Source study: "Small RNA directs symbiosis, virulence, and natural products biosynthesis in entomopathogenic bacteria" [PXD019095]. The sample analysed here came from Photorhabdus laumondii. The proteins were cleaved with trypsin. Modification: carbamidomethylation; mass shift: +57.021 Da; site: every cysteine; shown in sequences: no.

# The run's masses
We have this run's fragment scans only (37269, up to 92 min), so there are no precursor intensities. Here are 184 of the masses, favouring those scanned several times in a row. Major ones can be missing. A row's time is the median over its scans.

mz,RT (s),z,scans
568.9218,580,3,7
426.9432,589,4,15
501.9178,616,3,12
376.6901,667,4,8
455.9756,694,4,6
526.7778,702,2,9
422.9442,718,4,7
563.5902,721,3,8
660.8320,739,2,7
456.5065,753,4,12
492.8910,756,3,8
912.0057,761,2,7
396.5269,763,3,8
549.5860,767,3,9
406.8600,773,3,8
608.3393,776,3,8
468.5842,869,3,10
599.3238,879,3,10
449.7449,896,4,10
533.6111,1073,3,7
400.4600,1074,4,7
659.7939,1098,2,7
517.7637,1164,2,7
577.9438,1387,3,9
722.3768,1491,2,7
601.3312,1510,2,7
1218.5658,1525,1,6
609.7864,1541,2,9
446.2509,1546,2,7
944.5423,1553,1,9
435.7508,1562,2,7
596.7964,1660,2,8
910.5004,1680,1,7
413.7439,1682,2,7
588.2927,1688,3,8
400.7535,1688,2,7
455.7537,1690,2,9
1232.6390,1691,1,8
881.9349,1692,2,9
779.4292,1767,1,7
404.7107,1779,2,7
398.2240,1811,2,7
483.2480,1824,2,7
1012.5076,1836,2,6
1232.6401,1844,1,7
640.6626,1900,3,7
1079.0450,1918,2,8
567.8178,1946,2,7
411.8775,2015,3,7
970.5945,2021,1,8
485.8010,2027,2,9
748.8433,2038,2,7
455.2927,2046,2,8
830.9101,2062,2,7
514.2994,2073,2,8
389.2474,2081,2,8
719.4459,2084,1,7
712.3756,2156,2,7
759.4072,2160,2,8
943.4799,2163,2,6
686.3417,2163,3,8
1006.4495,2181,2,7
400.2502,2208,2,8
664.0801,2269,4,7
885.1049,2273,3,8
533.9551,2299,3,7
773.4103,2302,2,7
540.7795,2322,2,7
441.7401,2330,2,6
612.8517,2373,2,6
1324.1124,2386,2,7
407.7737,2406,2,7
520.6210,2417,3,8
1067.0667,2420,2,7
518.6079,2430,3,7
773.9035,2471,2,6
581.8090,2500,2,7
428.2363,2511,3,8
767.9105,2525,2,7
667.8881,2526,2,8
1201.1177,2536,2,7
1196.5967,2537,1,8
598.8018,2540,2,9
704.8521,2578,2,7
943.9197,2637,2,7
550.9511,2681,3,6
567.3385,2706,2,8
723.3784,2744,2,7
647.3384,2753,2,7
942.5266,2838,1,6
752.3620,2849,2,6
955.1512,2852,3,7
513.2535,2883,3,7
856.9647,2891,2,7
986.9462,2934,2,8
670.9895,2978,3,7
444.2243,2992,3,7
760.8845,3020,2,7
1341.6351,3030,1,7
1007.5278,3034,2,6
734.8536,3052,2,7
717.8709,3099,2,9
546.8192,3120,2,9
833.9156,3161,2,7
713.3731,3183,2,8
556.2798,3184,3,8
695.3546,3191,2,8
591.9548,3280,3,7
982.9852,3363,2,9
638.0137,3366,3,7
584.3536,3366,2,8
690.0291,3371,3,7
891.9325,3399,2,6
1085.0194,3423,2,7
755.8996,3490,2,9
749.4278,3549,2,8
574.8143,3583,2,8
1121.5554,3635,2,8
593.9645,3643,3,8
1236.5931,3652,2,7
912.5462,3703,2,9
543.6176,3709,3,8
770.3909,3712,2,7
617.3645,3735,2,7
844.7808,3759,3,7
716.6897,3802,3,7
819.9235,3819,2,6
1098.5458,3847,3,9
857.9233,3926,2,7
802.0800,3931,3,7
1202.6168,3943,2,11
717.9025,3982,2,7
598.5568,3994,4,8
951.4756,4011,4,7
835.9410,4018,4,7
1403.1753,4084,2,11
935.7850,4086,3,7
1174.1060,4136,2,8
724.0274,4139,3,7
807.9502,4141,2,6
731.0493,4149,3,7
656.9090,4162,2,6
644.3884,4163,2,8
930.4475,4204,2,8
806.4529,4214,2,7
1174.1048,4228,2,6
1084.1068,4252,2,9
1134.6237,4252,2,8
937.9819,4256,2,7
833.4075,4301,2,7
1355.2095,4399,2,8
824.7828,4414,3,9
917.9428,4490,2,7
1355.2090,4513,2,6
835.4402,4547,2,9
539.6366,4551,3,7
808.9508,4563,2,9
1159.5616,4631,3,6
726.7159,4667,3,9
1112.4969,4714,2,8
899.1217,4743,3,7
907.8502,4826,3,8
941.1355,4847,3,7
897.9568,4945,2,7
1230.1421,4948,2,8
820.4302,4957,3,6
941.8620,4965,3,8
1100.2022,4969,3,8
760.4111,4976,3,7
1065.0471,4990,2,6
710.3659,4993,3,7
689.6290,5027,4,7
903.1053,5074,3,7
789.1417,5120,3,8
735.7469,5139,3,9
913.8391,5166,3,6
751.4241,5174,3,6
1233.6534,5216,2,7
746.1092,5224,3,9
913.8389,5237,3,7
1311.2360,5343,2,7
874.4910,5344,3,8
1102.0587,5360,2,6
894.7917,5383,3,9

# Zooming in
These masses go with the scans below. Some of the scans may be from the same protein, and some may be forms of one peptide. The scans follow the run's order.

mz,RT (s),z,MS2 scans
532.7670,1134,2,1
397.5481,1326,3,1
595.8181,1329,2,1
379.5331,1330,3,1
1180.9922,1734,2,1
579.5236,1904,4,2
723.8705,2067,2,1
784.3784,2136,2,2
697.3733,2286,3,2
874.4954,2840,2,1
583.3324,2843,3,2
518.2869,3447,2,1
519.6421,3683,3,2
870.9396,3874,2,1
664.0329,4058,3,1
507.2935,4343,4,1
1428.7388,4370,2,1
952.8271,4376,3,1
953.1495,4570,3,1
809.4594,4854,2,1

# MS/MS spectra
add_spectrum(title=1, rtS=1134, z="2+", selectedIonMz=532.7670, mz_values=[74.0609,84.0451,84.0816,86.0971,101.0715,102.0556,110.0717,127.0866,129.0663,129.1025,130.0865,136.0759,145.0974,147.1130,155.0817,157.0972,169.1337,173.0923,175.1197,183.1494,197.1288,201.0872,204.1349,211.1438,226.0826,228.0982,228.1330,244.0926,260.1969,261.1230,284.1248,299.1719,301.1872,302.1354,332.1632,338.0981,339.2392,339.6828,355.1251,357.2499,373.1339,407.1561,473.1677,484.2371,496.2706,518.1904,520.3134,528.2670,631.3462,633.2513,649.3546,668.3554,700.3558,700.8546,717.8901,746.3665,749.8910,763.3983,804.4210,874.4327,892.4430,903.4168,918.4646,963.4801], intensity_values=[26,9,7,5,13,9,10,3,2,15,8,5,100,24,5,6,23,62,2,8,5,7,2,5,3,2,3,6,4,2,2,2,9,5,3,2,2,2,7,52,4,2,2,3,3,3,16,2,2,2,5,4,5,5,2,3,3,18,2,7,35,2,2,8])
Sequences that fit:
#1 TAENEYPIK (confidence 0.99)
From: DNA gyrase subunit A (gyrA, A0A6L9JT02)
Matched peaks:
a2: 145.0974
b2: 173.0923
y3: 357.2499
y7: 892.4430
a1: 74.0609
y1: 147.1130
y6: 763.3983
y4: 520.3134
y1-H2O: 129.1025
imm. E-H2O: 84.0451
imm. E: 102.0556
y1-NH3: 130.0865
int(PI-CO): 183.1494
y8: 963.4801
imm. K-NH3: 84.0816
int(AE): 201.0872
int(ENE-H2O): 355.1251
y7-H2O: 874.4327
int(EN): 244.0926
imm. L/I: 86.0971
imm. Y: 136.0759
int(PI): 211.1438
y5: 649.3546
b3: 302.1354
b2-H2O: 155.0817
int(ENE): 373.1339
y2: 260.1969
int(EN-H2O): 226.0826
y6-NH3: 746.3665
int(NEY): 407.1561
y3-H2O: 339.2392
y5-H2O: 631.3462
b3-H2O: 284.1248
int(YP): 261.1230

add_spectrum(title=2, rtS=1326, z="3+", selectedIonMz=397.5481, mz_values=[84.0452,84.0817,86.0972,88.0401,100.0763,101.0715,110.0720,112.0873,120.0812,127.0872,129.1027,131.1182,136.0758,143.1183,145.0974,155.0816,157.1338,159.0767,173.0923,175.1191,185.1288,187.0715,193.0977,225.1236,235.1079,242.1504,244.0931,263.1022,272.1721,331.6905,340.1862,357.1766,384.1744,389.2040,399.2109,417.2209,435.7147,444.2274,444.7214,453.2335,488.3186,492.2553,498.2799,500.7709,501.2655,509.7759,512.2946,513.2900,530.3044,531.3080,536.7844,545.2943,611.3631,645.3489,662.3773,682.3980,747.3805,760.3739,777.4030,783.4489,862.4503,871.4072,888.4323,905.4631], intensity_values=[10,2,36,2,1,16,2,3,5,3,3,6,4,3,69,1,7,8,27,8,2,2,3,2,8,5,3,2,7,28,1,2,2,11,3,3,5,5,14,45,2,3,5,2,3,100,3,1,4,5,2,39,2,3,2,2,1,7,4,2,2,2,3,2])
Sequences that fit:
#1 TALQDFSRPR (confidence 0.99)
From: DNA gyrase subunit A (gyrA, A0A6L9JT02)
Matched peaks:
y8²⁺: 509.7759
a2: 145.0974
y7²⁺: 453.2335
y9²⁺: 545.2943
imm. L/I: 86.0972
y5²⁺: 331.6905
b2: 173.0923
imm. Q: 101.0715
y7-NH3²⁺: 444.7214
y6²⁺: 389.2040
imm. Q-NH3: 84.0452
int(FS): 235.1079
y1: 175.1191
int(AL-CO): 157.1338
y2: 272.1721
y6-NH3: 760.3739
imm. F: 120.0812
y7-H2O²⁺: 444.2274
int(LQ): 242.1504
y4-NH3: 498.2799
y6: 777.4030
y7-NH3: 888.4323
y5-NH3: 645.3489
y8-NH3²⁺: 501.2655
imm. R-NH3: 112.0873
y5: 662.3773
y8-H2O²⁺: 500.7709
imm. D: 88.0401
int(LQD): 357.1766
y9-NH3²⁺: 536.7844
int(AL): 185.1288
int(DF): 263.1022
y7: 905.4631
y8³⁺: 340.1862
b2-H2O: 155.0816
Probable co-eluting peptide: DAGYTAVISHR (3+, m/z 397.20): b2 187.0715, b3 244.0931, y3 399.2109, y4 512.2946, y5 611.3631, y6 682.3980, y7 783.4489

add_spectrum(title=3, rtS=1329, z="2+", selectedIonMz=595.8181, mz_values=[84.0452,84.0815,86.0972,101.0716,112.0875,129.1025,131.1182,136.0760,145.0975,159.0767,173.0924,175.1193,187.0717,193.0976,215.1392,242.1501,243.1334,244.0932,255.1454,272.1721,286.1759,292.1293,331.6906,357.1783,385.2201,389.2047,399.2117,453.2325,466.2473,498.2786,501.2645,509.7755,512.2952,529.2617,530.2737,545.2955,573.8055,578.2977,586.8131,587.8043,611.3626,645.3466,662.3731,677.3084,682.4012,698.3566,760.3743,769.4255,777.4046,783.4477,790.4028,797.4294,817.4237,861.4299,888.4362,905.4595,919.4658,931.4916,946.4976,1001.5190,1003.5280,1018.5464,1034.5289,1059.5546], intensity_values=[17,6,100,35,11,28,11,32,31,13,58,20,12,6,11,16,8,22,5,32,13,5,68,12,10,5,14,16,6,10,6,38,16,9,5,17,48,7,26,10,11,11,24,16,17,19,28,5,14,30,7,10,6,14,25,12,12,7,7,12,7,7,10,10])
The same neutral mass as scan 2, in a different charge state and at about the same time. Shared peaks include scan 2's y5, y5²⁺, y6, y6²⁺, y7, y7²⁺, y8²⁺ and y9²⁺.
Sequences that fit:
#1 TALQDFSRPR (confidence 0.99)
From: DNA gyrase subunit A (gyrA, A0A6L9JT02)
Matched peaks:
imm. L/I: 86.0972
y5²⁺: 331.6906
b2: 173.0924
y8²⁺: 509.7755
imm. Q: 101.0716
y2: 272.1721
a2: 145.0975
y6-NH3: 760.3743
prec-H2O²⁺: 586.8131
y7-NH3: 888.4362
y5: 662.3731
y1: 175.1193
y9²⁺: 545.2955
imm. Q-NH3: 84.0452
y7²⁺: 453.2325
int(LQ): 242.1501
y6: 777.4046
b3: 286.1759
b8: 919.4658
y7: 905.4595
y8-NH3: 1001.5190
int(LQD): 357.1783
imm. R-NH3: 112.0875
y5-NH3: 645.3466
y4-NH3: 498.2786
b5: 529.2617
y8: 1018.5464
y8-NH3²⁺: 501.2645
b5 iso1: 530.2737
y2-NH3: 255.1454
y6²⁺: 389.2047
Probable co-eluting peptide: DAGYTAVISHR (2+, m/z 595.30): b2 187.0717, b3 244.0932, y3 399.2117, y4 512.2952, y5 611.3626, y6 682.4012, y7 783.4477, y9 1003.5280

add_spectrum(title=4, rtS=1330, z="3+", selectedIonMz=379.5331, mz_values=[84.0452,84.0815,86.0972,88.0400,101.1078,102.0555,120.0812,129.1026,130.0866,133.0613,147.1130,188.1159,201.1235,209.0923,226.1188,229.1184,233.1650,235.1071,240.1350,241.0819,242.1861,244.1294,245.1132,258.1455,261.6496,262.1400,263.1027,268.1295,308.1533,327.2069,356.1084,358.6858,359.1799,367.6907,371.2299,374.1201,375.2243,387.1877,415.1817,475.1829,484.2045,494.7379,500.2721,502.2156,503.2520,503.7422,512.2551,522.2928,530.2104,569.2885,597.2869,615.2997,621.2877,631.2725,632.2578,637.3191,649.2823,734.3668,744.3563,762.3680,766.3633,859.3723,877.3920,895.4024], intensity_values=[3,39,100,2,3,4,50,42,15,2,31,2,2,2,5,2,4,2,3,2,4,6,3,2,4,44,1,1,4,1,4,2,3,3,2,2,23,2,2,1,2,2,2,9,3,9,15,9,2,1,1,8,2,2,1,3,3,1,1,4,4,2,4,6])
Sequences that fit:
#1 IKEEDFIDK (confidence 0.99)
From: DNA gyrase subunit A (gyrA, A0A6L9JT02)
Matched peaks:
imm. L/I: 86.0972
imm. F: 120.0812
y2: 262.1400
y1-H2O: 129.1026
imm. K-NH3: 84.0815
y1: 147.1130
y3: 375.2243
y8²⁺: 512.2551
y1-NH3: 130.0866
y8-NH3²⁺: 503.7422
int(KEED): 502.2156
y4: 522.2928
b5: 615.2997
y7: 895.4024
y2-H2O: 244.1294
imm. E: 102.0555
b6: 762.3680
b5²⁺: 308.1533
y4²⁺: 261.6496
b2: 242.1861
y6: 766.3633
int(EED-H2O): 356.1084
y7-H2O: 877.3920
y2-NH3: 245.1132
y8-H2O²⁺: 503.2520
int(KE-H2O): 240.1350
y5: 637.3191
imm. E-H2O: 84.0452
imm. K: 101.1078
int(DF-CO): 235.1071
imm. D: 88.0400
y3²⁺: 188.1159
int(EED): 374.1201
b4: 500.2721
int(ID): 229.1184
b3: 371.2299
int(KEE): 387.1877
int(KE): 258.1455
int(ID-CO): 201.1235
b5-H2O: 597.2869
b6-H2O: 744.3563
a6: 734.3668
int(DF): 263.1027

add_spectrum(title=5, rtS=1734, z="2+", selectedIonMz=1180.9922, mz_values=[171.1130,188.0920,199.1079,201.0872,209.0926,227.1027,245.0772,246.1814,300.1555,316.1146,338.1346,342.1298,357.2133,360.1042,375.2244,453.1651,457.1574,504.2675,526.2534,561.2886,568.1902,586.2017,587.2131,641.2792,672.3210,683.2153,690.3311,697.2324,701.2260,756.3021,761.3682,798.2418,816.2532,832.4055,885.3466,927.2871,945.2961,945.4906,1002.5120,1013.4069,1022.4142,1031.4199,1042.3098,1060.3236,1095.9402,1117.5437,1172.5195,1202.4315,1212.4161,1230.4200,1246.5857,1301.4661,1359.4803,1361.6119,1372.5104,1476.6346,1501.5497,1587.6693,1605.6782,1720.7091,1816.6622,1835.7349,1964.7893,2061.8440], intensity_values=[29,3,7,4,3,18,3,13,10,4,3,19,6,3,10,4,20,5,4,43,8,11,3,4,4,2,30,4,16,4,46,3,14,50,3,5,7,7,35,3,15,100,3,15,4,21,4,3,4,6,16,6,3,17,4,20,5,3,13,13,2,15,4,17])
Sequences that fit:
#1 VAEPEDDEDDEDGLAAEGEEVK (confidence 0.99)
From: DNA gyrase subunit A (gyrA, A0A6L9JT02)
Matched peaks:
y19²⁺: 1031.4199
y8: 832.4055
y7: 761.3682
y5: 561.2886
y10: 1002.5120
y6: 690.3311
b2: 171.1130
y11: 1117.5437
int(PEDD): 457.1574
y14: 1476.6346
int(PED): 342.1298
int(EP): 227.1027
y13: 1361.6119
y19: 2061.8440
int(PEDDED): 701.2260
y12: 1246.5857
y17: 1835.7349
y19-H2O²⁺: 1022.4142
y2: 246.1814
y16: 1720.7091
y15: 1605.6782
int(PEDDE): 586.2017
b3: 300.1555
y3: 375.2244
int(EP-CO): 199.1079
y9: 945.4906
y3-H2O: 357.2133
y4: 504.2675
y18: 1964.7893
int(AE): 201.0872
y6-H2O: 672.3210
int(EGE): 316.1146
y20²⁺: 1095.9402
b6: 641.2792
b5: 526.2534
b7: 756.3021
int(EDD): 360.1042
int(EP-H2O): 209.0926
b12: 1359.4803
b8: 885.3466
y15-H2O: 1587.6693
int(PEDDE) iso1: 587.2131
int(ED): 245.0772

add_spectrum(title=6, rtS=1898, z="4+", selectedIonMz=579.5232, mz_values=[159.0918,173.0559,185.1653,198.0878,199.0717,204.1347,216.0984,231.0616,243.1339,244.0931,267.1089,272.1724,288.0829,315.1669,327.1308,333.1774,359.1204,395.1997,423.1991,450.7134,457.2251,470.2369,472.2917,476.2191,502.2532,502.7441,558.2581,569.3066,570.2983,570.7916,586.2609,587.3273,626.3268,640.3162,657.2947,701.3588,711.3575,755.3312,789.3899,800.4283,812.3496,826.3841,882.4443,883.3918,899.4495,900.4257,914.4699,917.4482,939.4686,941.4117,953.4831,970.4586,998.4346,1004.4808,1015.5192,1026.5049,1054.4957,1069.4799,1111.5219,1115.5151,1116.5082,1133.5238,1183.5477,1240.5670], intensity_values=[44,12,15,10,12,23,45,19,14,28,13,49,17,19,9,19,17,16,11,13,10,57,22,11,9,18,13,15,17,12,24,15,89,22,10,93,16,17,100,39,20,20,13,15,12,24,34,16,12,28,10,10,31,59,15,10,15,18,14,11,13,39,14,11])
Sequences that fit:
#1 AGDDAARPEWLESQYGVHEGK (confidence 0.99)
From: DNA gyrase subunit A (gyrA, A0A6L9JT02)
Matched peaks:
y7: 789.3899
y6: 626.3268
y9: 1004.4808
y4: 470.2369
a3: 216.0984
imm. W: 159.0918
y10: 1133.5238
b3: 244.0931
y8-NH3: 900.4257
y2: 204.1347
y3-H2O: 315.1669
y3: 333.1774
int(DD): 231.0616
y9²⁺: 502.7441
b10: 1069.4799
int(GDD): 288.0829
b4: 359.1204
b14-NH3²⁺: 755.3312
y7²⁺: 395.1997
y8: 917.4482
y5: 569.3066
b9: 883.3918
int(LE): 243.1339
y10-H2O²⁺: 558.2581
int(HE): 267.1089
y8-NH3²⁺: 450.7134
y10-H2O iso1: 1116.5082
int(GD): 173.0559
y10-H2O: 1115.5151
int(GVHE): 423.1991
b7: 657.2947
int(YGVH): 457.2251

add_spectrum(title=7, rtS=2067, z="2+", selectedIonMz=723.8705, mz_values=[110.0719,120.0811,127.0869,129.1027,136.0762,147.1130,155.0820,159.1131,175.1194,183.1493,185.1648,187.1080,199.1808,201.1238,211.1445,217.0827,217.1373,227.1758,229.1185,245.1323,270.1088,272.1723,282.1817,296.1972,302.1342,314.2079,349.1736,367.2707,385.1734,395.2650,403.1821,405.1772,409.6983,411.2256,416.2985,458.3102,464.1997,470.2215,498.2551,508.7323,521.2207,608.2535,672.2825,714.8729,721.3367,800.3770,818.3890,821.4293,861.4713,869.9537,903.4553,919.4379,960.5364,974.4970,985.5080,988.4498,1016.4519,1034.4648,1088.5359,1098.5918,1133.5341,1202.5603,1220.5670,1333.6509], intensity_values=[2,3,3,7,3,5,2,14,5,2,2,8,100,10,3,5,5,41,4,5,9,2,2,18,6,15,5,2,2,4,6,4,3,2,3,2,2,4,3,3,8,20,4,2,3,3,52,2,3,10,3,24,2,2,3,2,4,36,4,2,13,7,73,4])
Sequences that fit:
#1 IISVDTPISGDSDK (confidence 0.99)
From: RNA polymerase sigma factor RpoS (rpoS, A0A6L9JUV2)
Matched peaks:
a2: 199.1808
y12: 1220.5670
y8: 818.3890
b2: 227.1758
y10: 1034.4648
y9: 919.4379
y6: 608.2535
b3-H2O: 296.1972
b3: 314.2079
int(SV-CO): 159.1131
y11: 1133.5341
int(IS): 201.1238
int(SV): 187.1080
y5: 521.2207
y12-H2O: 1202.5603
y1-H2O: 129.1027
int(SVDT): 403.1821
int(SVD): 302.1342
y3: 349.1736
int(DT): 217.0827
y1: 147.1130
y10-H2O: 1016.4519
b4-H2O: 395.2650
y13: 1333.6509
int(PISGD): 470.2215
y10-H2O²⁺: 508.7323
y7: 721.3367
y8-H2O: 800.3770
y8²⁺: 409.6983
int(PI): 211.1445
int(PI-CO): 183.1493
y4: 464.1997

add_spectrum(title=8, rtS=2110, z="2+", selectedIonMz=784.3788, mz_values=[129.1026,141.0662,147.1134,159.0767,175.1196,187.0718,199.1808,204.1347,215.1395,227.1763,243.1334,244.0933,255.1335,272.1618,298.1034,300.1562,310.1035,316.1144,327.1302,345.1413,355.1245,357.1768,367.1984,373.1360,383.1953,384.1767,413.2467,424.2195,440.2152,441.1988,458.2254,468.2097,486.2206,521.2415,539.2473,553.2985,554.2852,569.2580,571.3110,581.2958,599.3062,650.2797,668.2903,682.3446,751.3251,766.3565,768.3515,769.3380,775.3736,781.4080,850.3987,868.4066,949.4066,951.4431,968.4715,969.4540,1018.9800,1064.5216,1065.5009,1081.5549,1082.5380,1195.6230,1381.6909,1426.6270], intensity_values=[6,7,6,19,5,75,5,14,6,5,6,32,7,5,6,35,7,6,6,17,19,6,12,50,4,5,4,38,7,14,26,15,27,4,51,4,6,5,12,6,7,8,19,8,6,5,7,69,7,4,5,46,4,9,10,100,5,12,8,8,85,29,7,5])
Sequences that fit:
#1 GEGEILTVTEN[+0.9840]GYGK (confidence 0.99)
From: DNA gyrase subunit A (gyrA, A0A6L9JT02)
Matched peaks:
y9: 969.4540
y10: 1082.5380
b2: 187.0718
y7: 769.3380
y5: 539.2473
b4: 373.1360
y8: 868.4066
y4: 424.2195
int(GEI): 300.1562
b3: 244.0933
y11: 1195.6230
b5: 486.2206
a5: 458.2254
b4-H2O: 355.1245
y6: 668.2903
a2: 159.0767
a4: 345.1413
b5-H2O: 468.2097
y2: 204.1347
y3: 367.1984
y10-H2O: 1064.5216
a6: 571.3110
y9-H2O: 951.4431
y6-H2O: 650.2797
b7-H2O: 682.3446
b6: 599.3062
prec-H2O²⁺: 775.3736
y13: 1381.6909
int(EI): 243.1334
y1: 147.1134
b6-H2O: 581.2958
y7-H2O: 751.3251
y1-H2O: 129.1026
int(LT): 215.1395
int(EGE-H2O): 298.1034
int(EGE): 316.1144
int(IL-CO): 199.1808
y8-H2O: 850.3987
int(IL): 227.1763
int(GEIL): 413.2467
b8-H2O: 781.4080

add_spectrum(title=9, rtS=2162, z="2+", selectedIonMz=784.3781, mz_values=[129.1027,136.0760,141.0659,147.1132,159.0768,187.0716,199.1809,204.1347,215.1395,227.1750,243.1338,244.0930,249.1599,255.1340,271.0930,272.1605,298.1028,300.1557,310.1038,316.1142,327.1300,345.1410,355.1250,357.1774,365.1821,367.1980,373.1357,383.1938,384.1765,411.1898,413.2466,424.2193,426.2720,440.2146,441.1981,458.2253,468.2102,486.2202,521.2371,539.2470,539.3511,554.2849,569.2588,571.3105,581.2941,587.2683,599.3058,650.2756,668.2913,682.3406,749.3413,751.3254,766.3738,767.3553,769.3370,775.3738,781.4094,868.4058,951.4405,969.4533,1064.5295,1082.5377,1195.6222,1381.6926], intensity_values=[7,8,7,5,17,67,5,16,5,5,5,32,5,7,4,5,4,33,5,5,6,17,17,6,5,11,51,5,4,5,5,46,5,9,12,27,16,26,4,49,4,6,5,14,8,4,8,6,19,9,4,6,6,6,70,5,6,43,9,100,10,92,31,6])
Same precursor as scan 8. Recurring here: scan 8's y5, y6, y7, y8, y9, y10, y11 and y13.
Sequences that fit:
#1 GEGEILTVTEN[+0.9840]GYGK (confidence 0.99)
From: DNA gyrase subunit A (gyrA, A0A6L9JT02)
Matched peaks:
y9: 969.4533
y10: 1082.5377
y7: 769.3370
b2: 187.0716
b4: 373.1357
y5: 539.2470
y4: 424.2193
y8: 868.4058
int(GEI): 300.1557
b3: 244.0930
y11: 1195.6222
a5: 458.2253
b5: 486.2202
y6: 668.2913
a2: 159.0768
b4-H2O: 355.1250
a4: 345.1410
y2: 204.1347
b5-H2O: 468.2102
a6: 571.3105
y3: 367.1980
y10-H2O: 1064.5295
y9-H2O: 951.4405
b7-H2O: 682.3406
b6: 599.3058
imm. Y: 136.0760
b6-H2O: 581.2941
y1-H2O: 129.1027
y13: 1381.6926
b8-H2O: 781.4094
y6-H2O: 650.2756
y7-H2O: 751.3254
int(EGE): 316.1142
int(EI): 243.1338
int(LT): 215.1395
prec-H2O²⁺: 775.3738
y1: 147.1132
int(GEIL): 413.2466
int(IL-CO): 199.1809
int(IL): 227.1750
int(EGE-H2O): 298.1028

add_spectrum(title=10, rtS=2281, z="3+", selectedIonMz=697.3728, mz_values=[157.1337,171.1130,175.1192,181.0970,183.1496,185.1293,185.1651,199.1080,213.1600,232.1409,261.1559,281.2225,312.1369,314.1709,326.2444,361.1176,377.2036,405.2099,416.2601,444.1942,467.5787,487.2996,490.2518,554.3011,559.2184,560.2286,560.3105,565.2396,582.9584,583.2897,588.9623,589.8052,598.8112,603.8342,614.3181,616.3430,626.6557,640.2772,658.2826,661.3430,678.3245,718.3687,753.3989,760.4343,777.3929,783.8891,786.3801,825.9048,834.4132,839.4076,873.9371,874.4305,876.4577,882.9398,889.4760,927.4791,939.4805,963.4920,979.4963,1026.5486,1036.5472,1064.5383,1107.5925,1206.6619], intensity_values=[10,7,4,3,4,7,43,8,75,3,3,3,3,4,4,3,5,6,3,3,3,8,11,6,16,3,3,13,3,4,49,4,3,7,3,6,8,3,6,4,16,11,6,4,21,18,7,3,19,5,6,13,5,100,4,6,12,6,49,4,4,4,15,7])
Sequences that fit: no reliable match

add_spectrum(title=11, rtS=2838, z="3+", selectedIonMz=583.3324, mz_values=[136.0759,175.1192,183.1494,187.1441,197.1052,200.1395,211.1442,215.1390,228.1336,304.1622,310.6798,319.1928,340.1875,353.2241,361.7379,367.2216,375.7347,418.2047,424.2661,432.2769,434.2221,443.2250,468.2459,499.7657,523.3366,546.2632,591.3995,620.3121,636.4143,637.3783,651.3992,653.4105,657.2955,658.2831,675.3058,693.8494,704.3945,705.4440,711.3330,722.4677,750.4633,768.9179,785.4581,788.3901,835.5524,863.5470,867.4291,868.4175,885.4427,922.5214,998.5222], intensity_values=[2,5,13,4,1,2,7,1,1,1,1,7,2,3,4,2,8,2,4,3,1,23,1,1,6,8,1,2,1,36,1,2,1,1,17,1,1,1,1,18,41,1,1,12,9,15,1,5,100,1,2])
Sequences that fit:
#1 GRPIVNLLPLEQNER (confidence 0.99)
From: DNA gyrase subunit A (gyrA, A0A6L9JT02)
Matched peaks:
y7: 885.4427
b7: 750.4633
b6: 637.3783
y7²⁺: 443.2250
a7: 722.4677
y5: 675.3058
b8: 863.5470
int(PI-CO): 183.1494
y6: 788.3901
a8: 835.5524
b7²⁺: 375.7347
y4: 546.2632
int(PI): 211.1442
b6²⁺: 319.1928
b5: 523.3366
y1: 175.1192
y7-NH3: 868.4175
b4: 424.2661
b8²⁺: 432.2769
y3: 418.2047
y8: 998.5222
b7-NH3²⁺: 367.2216
int(PLE): 340.1875
int(NL-CO): 200.1395
y5-H2O: 657.2955
b6-NH3²⁺: 310.6798
y7-H2O: 867.4291
int(PLEQNE): 711.3330
int(NL): 228.1336
y7-H2O²⁺: 434.2221
y5-NH3: 658.2831
y8²⁺: 499.7657
int(PLEQ): 468.2459
y2: 304.1622
b2-NH3: 197.1052

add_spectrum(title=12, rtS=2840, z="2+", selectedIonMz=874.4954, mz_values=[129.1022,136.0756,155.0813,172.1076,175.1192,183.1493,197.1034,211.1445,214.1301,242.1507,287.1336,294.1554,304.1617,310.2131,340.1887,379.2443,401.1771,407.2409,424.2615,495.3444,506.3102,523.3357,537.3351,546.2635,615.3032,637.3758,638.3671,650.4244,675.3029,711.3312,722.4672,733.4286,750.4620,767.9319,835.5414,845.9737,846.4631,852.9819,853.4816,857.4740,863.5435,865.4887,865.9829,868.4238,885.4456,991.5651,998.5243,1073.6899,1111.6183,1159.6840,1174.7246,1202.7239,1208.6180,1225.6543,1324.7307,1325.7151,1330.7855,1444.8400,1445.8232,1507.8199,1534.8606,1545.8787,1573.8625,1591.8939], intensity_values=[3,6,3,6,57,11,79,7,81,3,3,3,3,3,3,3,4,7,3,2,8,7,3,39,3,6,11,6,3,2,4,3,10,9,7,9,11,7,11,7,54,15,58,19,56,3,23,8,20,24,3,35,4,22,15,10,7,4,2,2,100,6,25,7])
The same neutral mass as scan 11, at another charge and at about the same time. The peaks in common include scan 11's b7, b8, y1, y2, y4, y5, y7 and y8.
Sequences that fit:
#1 GRPIVNLLPLEQNER (confidence 0.99)
From: DNA gyrase subunit A (gyrA, A0A6L9JT02)
Matched peaks:
y13: 1534.8606
b2: 214.1301
b2-NH3: 197.1034
prec-NH3²⁺: 865.9829
y1: 175.1192
y7: 885.4456
b8: 863.5435
y4: 546.2635
b11: 1202.7239
b14: 1573.8625
y8: 998.5243
y10: 1225.6543
y9: 1111.6183
y7-NH3: 868.4238
y11: 1324.7307
prec-H2O²⁺: 865.4887
int(PI-CO): 183.1493
y14²⁺ iso1: 846.4631
y11 iso1: 1325.7151
b7: 750.4620
y14²⁺: 845.9737
y13²⁺: 767.9319
b10: 1073.6899
b5-NH3: 506.3102
int(PI): 211.1445
b12: 1330.7855
b4-NH3: 407.2409
b5: 523.3357
a8: 835.5414
b6: 637.3758
int(PIVNLL): 650.4244
a14: 1545.8787
b13: 1444.8400
y10-NH3: 1208.6180
y3-NH3: 401.1771
a7: 722.4672
b4: 424.2615
y2: 304.1617
int(PIV): 310.2131
a11: 1174.7246
b10²⁺: 537.3351
b7-NH3: 733.4286
int(PLE): 340.1887
y5: 675.3029
b3-NH3: 294.1554
y2-NH3: 287.1336
a5: 495.3444
int(PLEQNE): 711.3312
b13 iso1: 1445.8232

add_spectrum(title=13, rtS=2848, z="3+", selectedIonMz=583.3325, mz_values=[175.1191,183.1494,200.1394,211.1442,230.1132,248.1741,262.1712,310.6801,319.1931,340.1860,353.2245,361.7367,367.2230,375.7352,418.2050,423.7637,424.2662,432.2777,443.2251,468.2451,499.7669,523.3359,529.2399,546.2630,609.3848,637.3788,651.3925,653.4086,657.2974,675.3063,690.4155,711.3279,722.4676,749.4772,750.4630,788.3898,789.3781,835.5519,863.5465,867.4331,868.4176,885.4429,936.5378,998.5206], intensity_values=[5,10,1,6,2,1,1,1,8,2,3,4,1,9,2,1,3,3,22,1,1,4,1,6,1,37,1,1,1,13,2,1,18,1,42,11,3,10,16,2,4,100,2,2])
The same precursor as scan 11 and at about the same time. The peaks in common include that scan's y3, y4, y5, y6, y7, y7²⁺, y8 and y8²⁺.
Sequences that fit:
#1 GRPIVNLLPLEQNER (confidence 0.99)
From: DNA gyrase subunit A (gyrA, A0A6L9JT02)
Matched peaks:
y7: 885.4429
b7: 750.4630
b6: 637.3788
y7²⁺: 443.2251
a7: 722.4676
b8: 863.5465
y5: 675.3063
y6: 788.3898
int(PI-CO): 183.1494
a8: 835.5519
b7²⁺: 375.7352
b6²⁺: 319.1931
y4: 546.2630
int(PI): 211.1442
y1: 175.1191
b5: 523.3359
y7-NH3: 868.4176
b4: 424.2662
b8²⁺: 432.2777
y8: 998.5206
int(PLE): 340.1860
y3: 418.2050
y7-H2O: 867.4331
int(PLEQ): 468.2451
y5-H2O: 657.2974
y8²⁺: 499.7669
b6-NH3²⁺: 310.6801
b5²⁺: 262.1712
y4-NH3: 529.2399
a6: 609.3848
int(PLEQNE): 711.3279
b7-NH3²⁺: 367.2230
b8-NH3²⁺: 423.7637

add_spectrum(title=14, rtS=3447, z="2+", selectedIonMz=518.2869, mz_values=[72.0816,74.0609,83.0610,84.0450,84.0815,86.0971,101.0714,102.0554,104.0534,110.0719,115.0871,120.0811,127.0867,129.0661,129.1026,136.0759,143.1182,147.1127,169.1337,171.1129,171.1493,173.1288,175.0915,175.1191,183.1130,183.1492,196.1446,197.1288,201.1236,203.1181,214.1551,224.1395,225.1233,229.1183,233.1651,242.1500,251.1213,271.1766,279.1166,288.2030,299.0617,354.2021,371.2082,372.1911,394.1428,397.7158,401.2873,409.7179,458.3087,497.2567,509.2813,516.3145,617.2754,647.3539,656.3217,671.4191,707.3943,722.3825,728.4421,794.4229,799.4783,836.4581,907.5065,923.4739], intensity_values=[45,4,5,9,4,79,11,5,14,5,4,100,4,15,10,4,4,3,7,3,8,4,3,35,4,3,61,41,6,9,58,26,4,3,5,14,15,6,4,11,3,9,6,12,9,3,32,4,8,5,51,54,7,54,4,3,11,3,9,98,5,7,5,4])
Sequences that fit:
#1 QIFMDILR (confidence 0.99)
From: Bifunctional uridylyltransferase/uridylyl-removing enzyme (glnD, Q7N8P9)
Matched peaks:
imm. F: 120.0811
y6: 794.4229
imm. L/I: 86.0971
a2: 214.1551
y5: 647.3539
y4: 516.3145
prec-H2O²⁺: 509.2813
y1: 175.1191
y3: 401.2873
b2-H2O: 224.1395
int(FM-CO): 251.1213
imm. M: 104.0534
b2: 242.1500
b3-NH3: 372.1911
y2: 288.2030
a1: 101.0714
imm. Q-NH3: 84.0450
int(FMD): 394.1428
b5-H2O: 617.2754
y2-NH3: 271.1766
b3-H2O: 371.2082
int(DI-CO): 201.1236
y7: 907.5065
int(FM): 279.1166
b2-NH3: 225.1233
int(DI): 229.1183
y6²⁺: 397.7158

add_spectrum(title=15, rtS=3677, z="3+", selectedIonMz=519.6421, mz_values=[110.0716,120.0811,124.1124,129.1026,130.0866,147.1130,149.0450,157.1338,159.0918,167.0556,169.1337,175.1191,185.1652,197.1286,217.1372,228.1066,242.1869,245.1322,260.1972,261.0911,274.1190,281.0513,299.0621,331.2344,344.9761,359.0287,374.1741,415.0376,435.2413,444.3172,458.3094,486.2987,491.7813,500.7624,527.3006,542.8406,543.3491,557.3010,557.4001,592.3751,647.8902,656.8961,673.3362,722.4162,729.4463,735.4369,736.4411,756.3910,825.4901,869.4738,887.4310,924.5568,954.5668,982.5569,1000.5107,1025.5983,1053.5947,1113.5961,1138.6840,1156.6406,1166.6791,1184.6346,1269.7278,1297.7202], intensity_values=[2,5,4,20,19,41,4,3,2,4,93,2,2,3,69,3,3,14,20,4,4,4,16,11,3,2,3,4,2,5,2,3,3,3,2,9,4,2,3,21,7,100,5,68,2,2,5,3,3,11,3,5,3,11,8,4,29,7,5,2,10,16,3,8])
Sequences that fit:
#1 LMEVIREELLAIK (confidence 0.99)
From: DNA gyrase subunit A (gyrA, A0A6L9JT02)
Matched peaks:
y11²⁺: 656.8961
a2: 217.1372
y12²⁺: 722.4162
y1: 147.1130
y10²⁺: 592.3751
y2: 260.1972
y1-H2O: 129.1026
y1-NH3: 130.0866
b2: 245.1322
y3: 331.2344
y9²⁺: 542.8406
b8: 1000.5107
b11: 1297.7202
b9: 1113.5961
y11-H2O²⁺: 647.8902
y4: 444.3172
int(ME): 261.0911
y9²⁺ iso1: 543.3491
y2-H2O: 242.1869
y8-NH3: 954.5668
y8²⁺: 486.2987
b3: 374.1741
y5: 557.4001
a11: 1269.7278
b8²⁺: 500.7624
b9²⁺: 557.3010

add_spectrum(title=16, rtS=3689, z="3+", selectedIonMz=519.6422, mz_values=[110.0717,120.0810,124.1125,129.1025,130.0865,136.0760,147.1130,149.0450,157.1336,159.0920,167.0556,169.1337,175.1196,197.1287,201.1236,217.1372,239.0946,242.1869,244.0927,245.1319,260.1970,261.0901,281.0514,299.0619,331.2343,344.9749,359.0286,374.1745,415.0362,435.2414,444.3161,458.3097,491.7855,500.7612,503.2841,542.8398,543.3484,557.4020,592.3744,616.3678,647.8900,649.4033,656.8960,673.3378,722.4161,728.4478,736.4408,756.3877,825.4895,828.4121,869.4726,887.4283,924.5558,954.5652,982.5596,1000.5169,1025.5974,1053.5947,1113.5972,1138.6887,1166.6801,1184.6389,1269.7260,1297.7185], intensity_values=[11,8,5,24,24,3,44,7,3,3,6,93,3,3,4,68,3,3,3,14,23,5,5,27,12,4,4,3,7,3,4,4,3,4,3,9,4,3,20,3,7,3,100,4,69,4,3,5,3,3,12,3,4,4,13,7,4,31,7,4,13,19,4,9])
The same precursor as scan 15 and at about the same time. Shared peaks include scan 15's y2, y3, y4, y5, y9²⁺, y10²⁺, y11²⁺ and y12²⁺.
Sequences that fit:
#1 LMEVIREELLAIK (confidence 0.99)
From: DNA gyrase subunit A (gyrA, A0A6L9JT02)
Matched peaks:
y11²⁺: 656.8960
y12²⁺: 722.4161
a2: 217.1372
y1: 147.1130
y1-NH3: 130.0865
y1-H2O: 129.1025
y2: 260.1970
y10²⁺: 592.3744
b2: 245.1319
y3: 331.2343
b11: 1297.7185
y9²⁺: 542.8398
b8: 1000.5169
b9: 1113.5972
y11-H2O²⁺: 647.8900
int(ME): 261.0901
y4: 444.3161
a11: 1269.7260
y9²⁺ iso1: 543.3484
b8²⁺: 500.7612
y8-NH3: 954.5652
b3: 374.1745
y2-H2O: 242.1869
y5: 557.4020

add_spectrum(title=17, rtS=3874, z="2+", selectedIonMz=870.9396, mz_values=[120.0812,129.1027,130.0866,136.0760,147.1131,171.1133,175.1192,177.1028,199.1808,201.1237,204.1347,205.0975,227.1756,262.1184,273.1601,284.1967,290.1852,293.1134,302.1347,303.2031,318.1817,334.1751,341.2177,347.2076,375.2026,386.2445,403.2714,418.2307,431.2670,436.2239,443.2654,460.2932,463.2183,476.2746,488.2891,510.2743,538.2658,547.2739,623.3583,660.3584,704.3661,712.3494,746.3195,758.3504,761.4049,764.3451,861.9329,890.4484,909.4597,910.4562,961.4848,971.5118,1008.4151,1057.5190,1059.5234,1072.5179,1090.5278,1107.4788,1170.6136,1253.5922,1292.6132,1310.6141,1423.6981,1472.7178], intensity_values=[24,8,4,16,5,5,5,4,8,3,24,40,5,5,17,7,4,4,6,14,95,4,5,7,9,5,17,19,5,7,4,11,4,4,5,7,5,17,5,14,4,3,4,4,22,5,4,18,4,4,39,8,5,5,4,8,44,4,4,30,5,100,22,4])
Sequences that fit:
#1 FGLLGYEAETLEDVGK (confidence 0.99)
From: RNA polymerase sigma factor RpoS (rpoS, A0A6L9JUV2)
Matched peaks:
y12: 1310.6141
b3: 318.1817
y10: 1090.5278
b2: 205.0975
y9: 961.4848
y11: 1253.5922
y2: 204.1347
imm. F: 120.0812
y13: 1423.6981
y7: 761.4049
y4: 418.2307
y8: 890.4484
y5: 547.2739
a4: 403.2714
imm. Y: 136.0760
y3: 303.2031
y6: 660.3584
a5: 460.2932
y1-H2O: 129.1027
int(LL-CO): 199.1808
y10-H2O: 1072.5179
int(GLL): 284.1967
int(AET): 302.1347
b5: 488.2891
y1: 147.1131
y12-H2O: 1292.6132
int(GLLG): 341.2177
int(LL): 227.1756
int(GL): 171.1133
b4: 431.2670
prec-H2O²⁺: 861.9329
a2: 177.1028
a3: 290.1852
y1-NH3: 130.0866
int(YE): 293.1134
int(LGY): 334.1751
int(LGYE): 463.2183
y13²⁺: 712.3494

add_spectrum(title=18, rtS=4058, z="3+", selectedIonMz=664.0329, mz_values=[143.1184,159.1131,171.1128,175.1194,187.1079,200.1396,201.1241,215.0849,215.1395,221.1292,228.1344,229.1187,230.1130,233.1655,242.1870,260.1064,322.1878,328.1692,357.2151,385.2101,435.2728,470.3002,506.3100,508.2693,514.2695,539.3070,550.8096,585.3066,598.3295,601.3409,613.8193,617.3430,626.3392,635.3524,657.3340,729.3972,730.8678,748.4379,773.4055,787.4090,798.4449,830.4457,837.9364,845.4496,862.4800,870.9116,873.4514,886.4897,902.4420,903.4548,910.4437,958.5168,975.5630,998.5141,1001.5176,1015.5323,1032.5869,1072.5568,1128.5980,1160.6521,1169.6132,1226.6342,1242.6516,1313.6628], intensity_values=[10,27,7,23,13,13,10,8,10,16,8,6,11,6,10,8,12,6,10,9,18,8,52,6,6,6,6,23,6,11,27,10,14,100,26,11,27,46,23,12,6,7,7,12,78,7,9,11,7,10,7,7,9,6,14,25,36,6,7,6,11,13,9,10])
Sequences that fit:
#1 LKDIMQTQGLNIEALFR (confidence 0.99)
From: RNA polymerase sigma factor RpoS (rpoS, A0A6L9JUV2)
Matched peaks:
y5: 635.3524
y7: 862.4800
y4: 506.3100
y6: 748.4379
y9: 1032.5869
b9: 1015.5323
y1: 175.1194
y3: 435.2728
int(LN-CO): 200.1396
y7-NH3: 845.4496
y2: 322.1878
b5: 601.3409
b6: 729.3972
int(QT): 230.1130
b3: 357.2151
y5-H2O: 617.3430
int(DI-CO): 201.1241
b2: 242.1870
int(GL-CO): 143.1184
y8: 975.5630
b11: 1242.6516
int(MQ): 260.1064
b4: 470.3002
int(LN): 228.1344
b7: 830.4457
int(GL): 171.1128
int(DI): 229.1187
b9²⁺: 508.2693
y10: 1160.6521
Probable co-eluting peptide: SVMTLFSGPADIFSHQVR (3+, m/z 664.67): b2 187.1079, y4 539.3070, y5 626.3392, y6 773.4055, y7 886.4897, y8 1001.5176, y9 1072.5568, y10 1169.6132, y11 1226.6342, y12 1313.6628

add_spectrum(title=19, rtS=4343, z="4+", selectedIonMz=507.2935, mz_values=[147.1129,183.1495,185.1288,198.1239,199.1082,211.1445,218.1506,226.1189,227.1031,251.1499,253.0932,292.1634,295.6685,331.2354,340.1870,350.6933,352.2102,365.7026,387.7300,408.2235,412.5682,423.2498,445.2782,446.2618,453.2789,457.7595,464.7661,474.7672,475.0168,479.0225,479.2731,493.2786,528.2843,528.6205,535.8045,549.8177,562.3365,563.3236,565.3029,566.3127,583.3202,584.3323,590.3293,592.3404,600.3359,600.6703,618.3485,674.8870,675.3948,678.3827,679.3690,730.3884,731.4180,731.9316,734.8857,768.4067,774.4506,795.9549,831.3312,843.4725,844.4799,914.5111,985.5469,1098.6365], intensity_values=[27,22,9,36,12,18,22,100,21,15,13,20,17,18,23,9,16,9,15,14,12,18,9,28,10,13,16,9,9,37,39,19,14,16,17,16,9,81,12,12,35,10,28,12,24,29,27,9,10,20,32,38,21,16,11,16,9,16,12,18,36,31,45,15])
Sequences that fit:
#1 LPQPELLHLAALFHDIAK (confidence 0.99)
From: Bifunctional uridylyltransferase/uridylyl-removing enzyme (glnD, Q7N8P9)
Matched peaks:
int(PQ): 226.1189
y15³⁺: 563.3236
y9: 985.5469
y17⁴⁺ iso1: 479.2731
y6: 730.3884
y17⁴⁺: 479.0225
int(PQ-CO): 198.1239
y15²⁺: 844.4799
y5: 583.3202
y8: 914.5111
y4: 446.2618
int(PELLH): 590.3293
y11²⁺: 618.3485
y1: 147.1129
int(PEL): 340.1870
a2: 183.1495
y2: 218.1506
int(PE): 227.1031
y5²⁺: 292.1634
b6: 678.3827
y9²⁺: 493.2786
y3: 331.2354
y7: 843.4725
b2: 211.1445
y14²⁺: 795.9549
y10²⁺: 549.8177
b8²⁺: 464.7661
int(LH): 251.1499
y10: 1098.6365
int(HD): 253.0932
y8²⁺: 457.7595
int(PE-CO): 199.1082
b11²⁺: 592.3404
y11³⁺: 412.5682
b5: 565.3029
y12²⁺ iso1: 675.3948
y5 iso1: 584.3323
int(LA): 185.1288
y12²⁺: 674.8870

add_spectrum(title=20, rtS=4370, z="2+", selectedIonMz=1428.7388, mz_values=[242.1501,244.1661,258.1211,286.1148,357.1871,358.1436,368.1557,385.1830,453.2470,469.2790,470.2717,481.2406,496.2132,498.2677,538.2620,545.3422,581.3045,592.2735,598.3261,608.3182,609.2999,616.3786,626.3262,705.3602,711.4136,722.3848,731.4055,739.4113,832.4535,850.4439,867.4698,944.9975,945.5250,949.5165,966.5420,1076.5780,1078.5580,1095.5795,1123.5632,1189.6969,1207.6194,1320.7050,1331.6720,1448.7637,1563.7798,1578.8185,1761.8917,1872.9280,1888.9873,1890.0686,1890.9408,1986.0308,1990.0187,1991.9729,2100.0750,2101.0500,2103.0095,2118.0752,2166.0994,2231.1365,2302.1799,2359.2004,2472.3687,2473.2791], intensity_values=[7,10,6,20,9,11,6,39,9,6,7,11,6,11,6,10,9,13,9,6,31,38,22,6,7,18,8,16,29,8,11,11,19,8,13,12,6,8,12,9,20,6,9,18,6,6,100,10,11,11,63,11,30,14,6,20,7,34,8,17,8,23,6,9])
Sequences that fit:
#1 NGNVIGAIQVEPTDQIMMITDAGTLVR (confidence 0.99)
From: DNA gyrase subunit A (gyrA, A0A6L9JT02)
Matched peaks:
y16: 1761.8917
y17: 1890.9408
b4: 385.1830
y6: 616.3786
y19: 2118.0752
b7-NH3: 609.2999
y18: 1990.0187
y8: 832.4535
y22: 2359.2004
b7: 626.3262
y11: 1207.6194
b3: 286.1148
y19-NH3: 2101.0500
b8-NH3: 722.3848
y13: 1448.7637
y20: 2231.1365
b8: 739.4113
b10: 966.5420
y10: 1076.5780
b5: 498.2677
b5-NH3: 481.2406
b9: 867.4698
y17-H2O: 1872.9280
y5: 545.3422
a7: 598.3261
a4: 357.1871
b11: 1095.5795
y7: 731.4055
b9-NH3: 850.4439
y21: 2302.1799
b10-NH3: 949.5165
a8: 711.4136
a5: 470.2717
int(IQ): 242.1501
y12: 1320.7050
b11-NH3: 1078.5580
b7-H2O: 608.3182
b6-NH3: 538.2620
b4-NH3: 368.1557
y14: 1563.7798
a3: 258.1211

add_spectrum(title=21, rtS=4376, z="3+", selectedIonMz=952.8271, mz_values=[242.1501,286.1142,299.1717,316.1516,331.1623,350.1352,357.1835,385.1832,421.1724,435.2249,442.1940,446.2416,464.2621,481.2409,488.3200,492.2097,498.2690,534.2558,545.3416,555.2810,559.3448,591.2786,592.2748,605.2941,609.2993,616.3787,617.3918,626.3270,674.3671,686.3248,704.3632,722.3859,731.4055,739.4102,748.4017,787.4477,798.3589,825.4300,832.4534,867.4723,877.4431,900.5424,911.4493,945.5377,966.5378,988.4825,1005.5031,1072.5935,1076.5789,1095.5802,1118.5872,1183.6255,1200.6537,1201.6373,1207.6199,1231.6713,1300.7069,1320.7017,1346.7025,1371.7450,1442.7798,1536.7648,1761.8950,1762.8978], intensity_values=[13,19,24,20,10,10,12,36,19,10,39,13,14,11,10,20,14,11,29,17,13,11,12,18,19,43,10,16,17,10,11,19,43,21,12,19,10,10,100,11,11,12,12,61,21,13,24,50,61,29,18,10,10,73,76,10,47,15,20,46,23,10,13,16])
The same neutral mass as scan 20, in a different charge state and at about the same time. Shared peaks include scan 20's y5, y6, y7, y8, y10, y11, y12 and y16.
Sequences that fit:
#1 NGNVIGAIQVEPTDQIMMITDAGTLVR (confidence 0.99)
From: DNA gyrase subunit A (gyrA, A0A6L9JT02)
Matched peaks:
y8: 832.4534
y11: 1207.6199
y9: 945.5377
y10: 1076.5789
y6: 616.3787
y7: 731.4055
int(PTDQ): 442.1940
b4: 385.1832
b11: 1095.5802
y5: 545.3416
b10: 966.5378
b8: 739.4102
b3: 286.1142
b7-NH3: 609.2993
b8-NH3: 722.3859
int(PTDQI): 555.2810
y16 iso1: 1762.8978
b7: 626.3270
y12: 1320.7017
b5: 498.2690
y9-H2O²⁺: 464.2621
y16: 1761.8950
int(IQ): 242.1501
a4: 357.1835
b9: 867.4723
b5-NH3: 481.2409
y6 iso1: 617.3918
int(PTDQIM): 686.3248
b15: 1536.7648
y4: 488.3200
Probable co-eluting peptide: LSDFAAVEGDIIDLNALK (2+, m/z 952.51): b3 316.1516, b5 534.2558, b6 605.2941, b7 704.3632, y11 1200.6537

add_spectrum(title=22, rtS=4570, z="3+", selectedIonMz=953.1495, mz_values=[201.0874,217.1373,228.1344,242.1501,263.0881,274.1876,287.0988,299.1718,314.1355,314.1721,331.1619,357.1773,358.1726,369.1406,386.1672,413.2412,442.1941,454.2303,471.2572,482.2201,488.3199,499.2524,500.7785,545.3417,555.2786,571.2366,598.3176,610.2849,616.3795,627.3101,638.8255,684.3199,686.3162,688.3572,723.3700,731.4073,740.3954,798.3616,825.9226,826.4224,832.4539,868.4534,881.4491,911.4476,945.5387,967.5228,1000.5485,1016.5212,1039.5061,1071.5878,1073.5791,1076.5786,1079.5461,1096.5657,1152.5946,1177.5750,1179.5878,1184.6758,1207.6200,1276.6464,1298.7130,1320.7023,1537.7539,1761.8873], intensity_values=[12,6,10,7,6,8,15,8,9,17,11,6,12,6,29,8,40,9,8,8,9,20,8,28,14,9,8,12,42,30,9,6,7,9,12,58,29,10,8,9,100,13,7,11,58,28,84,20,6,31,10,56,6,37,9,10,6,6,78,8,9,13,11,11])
Against scan 20, this peptide measures about 0.96 Da heavier. Recurring here: scan 20's y5, y6, y7, y8, y10, y11, y12 and y16. Moved by the same mass: scan 20's b9 to 868.4534, b10 to 967.5228, b11 to 1096.5657.
Sequences that fit:
#1 N[+0.9840]GNVIGAIQVEPTDQIMMITDAGTLVR (confidence 0.55)
#2 NGN[+0.9840]VIGAIQVEPTDQIMMITDAGTLVR (confidence 0.35)
Positional isomers that this scan does not fully resolve.
From: DNA gyrase subunit A (gyrA, A0A6L9JT02)
Matched peaks for the first candidate:
y8: 832.4539
y11: 1207.6200
y7: 731.4073
y9: 945.5387
y10: 1076.5786
y6: 616.3795
int(PTDQ): 442.1941
b11: 1096.5657
b7: 627.3101
b8: 740.3954
b4: 386.1672
y5: 545.3417
b10: 967.5228
b5: 499.2524
b3: 287.0988
int(PTDQI): 555.2786
b9: 868.4534
y12: 1320.7023
a4: 358.1726
b8-NH3: 723.3700
b7-NH3: 610.2849
y16: 1761.8873
b15: 1537.7539
int(QV): 228.1344
y4: 488.3199
int(QVEP): 454.2303
int(PTD): 314.1355
a5: 471.2572
y2: 274.1876
b13-H2O: 1276.6464
int(IQ): 242.1501
y16²⁺: 881.4491
int(PTDQIM): 686.3162
b4-NH3: 369.1406
b11-NH3: 1079.5461
int(QVE): 357.1773
int(MM): 263.0881

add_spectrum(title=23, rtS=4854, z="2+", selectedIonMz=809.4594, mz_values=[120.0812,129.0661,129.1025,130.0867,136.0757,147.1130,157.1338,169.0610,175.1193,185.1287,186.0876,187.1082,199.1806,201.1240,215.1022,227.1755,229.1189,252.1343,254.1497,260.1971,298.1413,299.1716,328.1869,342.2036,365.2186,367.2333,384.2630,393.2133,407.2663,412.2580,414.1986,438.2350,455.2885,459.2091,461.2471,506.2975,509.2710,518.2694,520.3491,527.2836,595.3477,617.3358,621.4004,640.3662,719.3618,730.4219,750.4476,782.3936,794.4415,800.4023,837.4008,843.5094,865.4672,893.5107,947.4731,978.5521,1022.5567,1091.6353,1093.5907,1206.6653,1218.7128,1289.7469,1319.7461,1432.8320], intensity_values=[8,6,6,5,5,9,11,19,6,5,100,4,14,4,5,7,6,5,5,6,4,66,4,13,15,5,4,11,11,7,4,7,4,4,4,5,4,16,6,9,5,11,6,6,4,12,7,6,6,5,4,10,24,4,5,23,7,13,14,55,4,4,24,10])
Sequences that fit:
#1 GQLIDLIDETLFIK (confidence 0.99)
From: Bifunctional uridylyltransferase/uridylyl-removing enzyme (glnD, Q7N8P9)
Matched peaks:
b2: 186.0876
b3: 299.1716
y10: 1206.6653
y7: 865.4672
y11: 1319.7461
y8: 978.5521
b2-NH3: 169.0610
int(LI-CO): 199.1806
y9: 1091.6353
int(LID): 342.2036
y3: 407.2663
y12: 1432.8320
y1: 147.1130
b5: 527.2836
imm. F: 120.0812
y6: 750.4476
int(LI): 227.1755
b4: 412.2580
y2: 260.1971
int(ID): 229.1189
y1-H2O: 129.1025
y4: 520.3491
y5: 621.4004
b6: 640.3662
y1-NH3: 130.0867
int(ID-CO): 201.1240
a4: 384.2630
int(LIDL): 455.2885
b5-H2O: 509.2710
int(IDET): 459.2091

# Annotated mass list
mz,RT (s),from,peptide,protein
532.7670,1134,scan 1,TAENEYPIK,gyrA
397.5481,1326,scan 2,TALQDFSRPR,gyrA
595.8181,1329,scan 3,TALQDFSRPR,gyrA
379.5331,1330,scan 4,IKEEDFIDK,gyrA
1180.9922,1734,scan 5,VAEPEDDEDDEDGLAAEGEEVK,gyrA
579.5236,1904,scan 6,AGDDAARPEWLESQYGVHEGK,gyrA
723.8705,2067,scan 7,IISVDTPISGDSDK,rpoS
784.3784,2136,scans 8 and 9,GEGEILTVTEN[+0.9840]GYGK,gyrA
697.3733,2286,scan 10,unknown,-
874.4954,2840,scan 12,GRPIVNLLPLEQNER,gyrA
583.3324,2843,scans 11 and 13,GRPIVNLLPLEQNER,gyrA
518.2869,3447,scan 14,QIFMDILR,glnD
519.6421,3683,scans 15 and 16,LMEVIREELLAIK,gyrA
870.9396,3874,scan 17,FGLLGYEAETLEDVGK,rpoS
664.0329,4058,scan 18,LKDIMQTQGLNIEALFR,rpoS
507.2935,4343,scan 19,LPQPELLHLAALFHDIAK,glnD
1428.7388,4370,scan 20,NGNVIGAIQVEPTDQIMMITDAGTLVR,gyrA
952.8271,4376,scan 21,NGNVIGAIQVEPTDQIMMITDAGTLVR,gyrA
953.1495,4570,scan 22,N[+0.9840]GNVIGAIQVEPTDQIMMITDAGTLVR (site uncertain),gyrA
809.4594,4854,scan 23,GQLIDLIDETLFIK,glnD

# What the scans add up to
- Scans 1, 2, 3, 4, 5, 6, 8, 9, 11, 12, 13, 15, 16, 20, 21 and 22: 9 peptides of DNA gyrase subunit A (gyrA, A0A6L9JT02). These scans cover residues 427-447, 498-510, 572-580, 616-630, 658-667, 740-754, 756-764, 780-806 and 839-860 of its 878 residues.
- Scans 7, 17 and 18: 3 peptides of RNA polymerase sigma factor RpoS (rpoS, A0A6L9JUV2). These scans cover residues 221-234, 280-295 and 315-331 of its 332 residues.
- Scans 14, 19 and 23: 3 peptides of Bifunctional uridylyltransferase/uridylyl-removing enzyme (glnD, Q7N8P9). These scans cover residues 352-365, 413-420 and 495-512 of its 882 residues.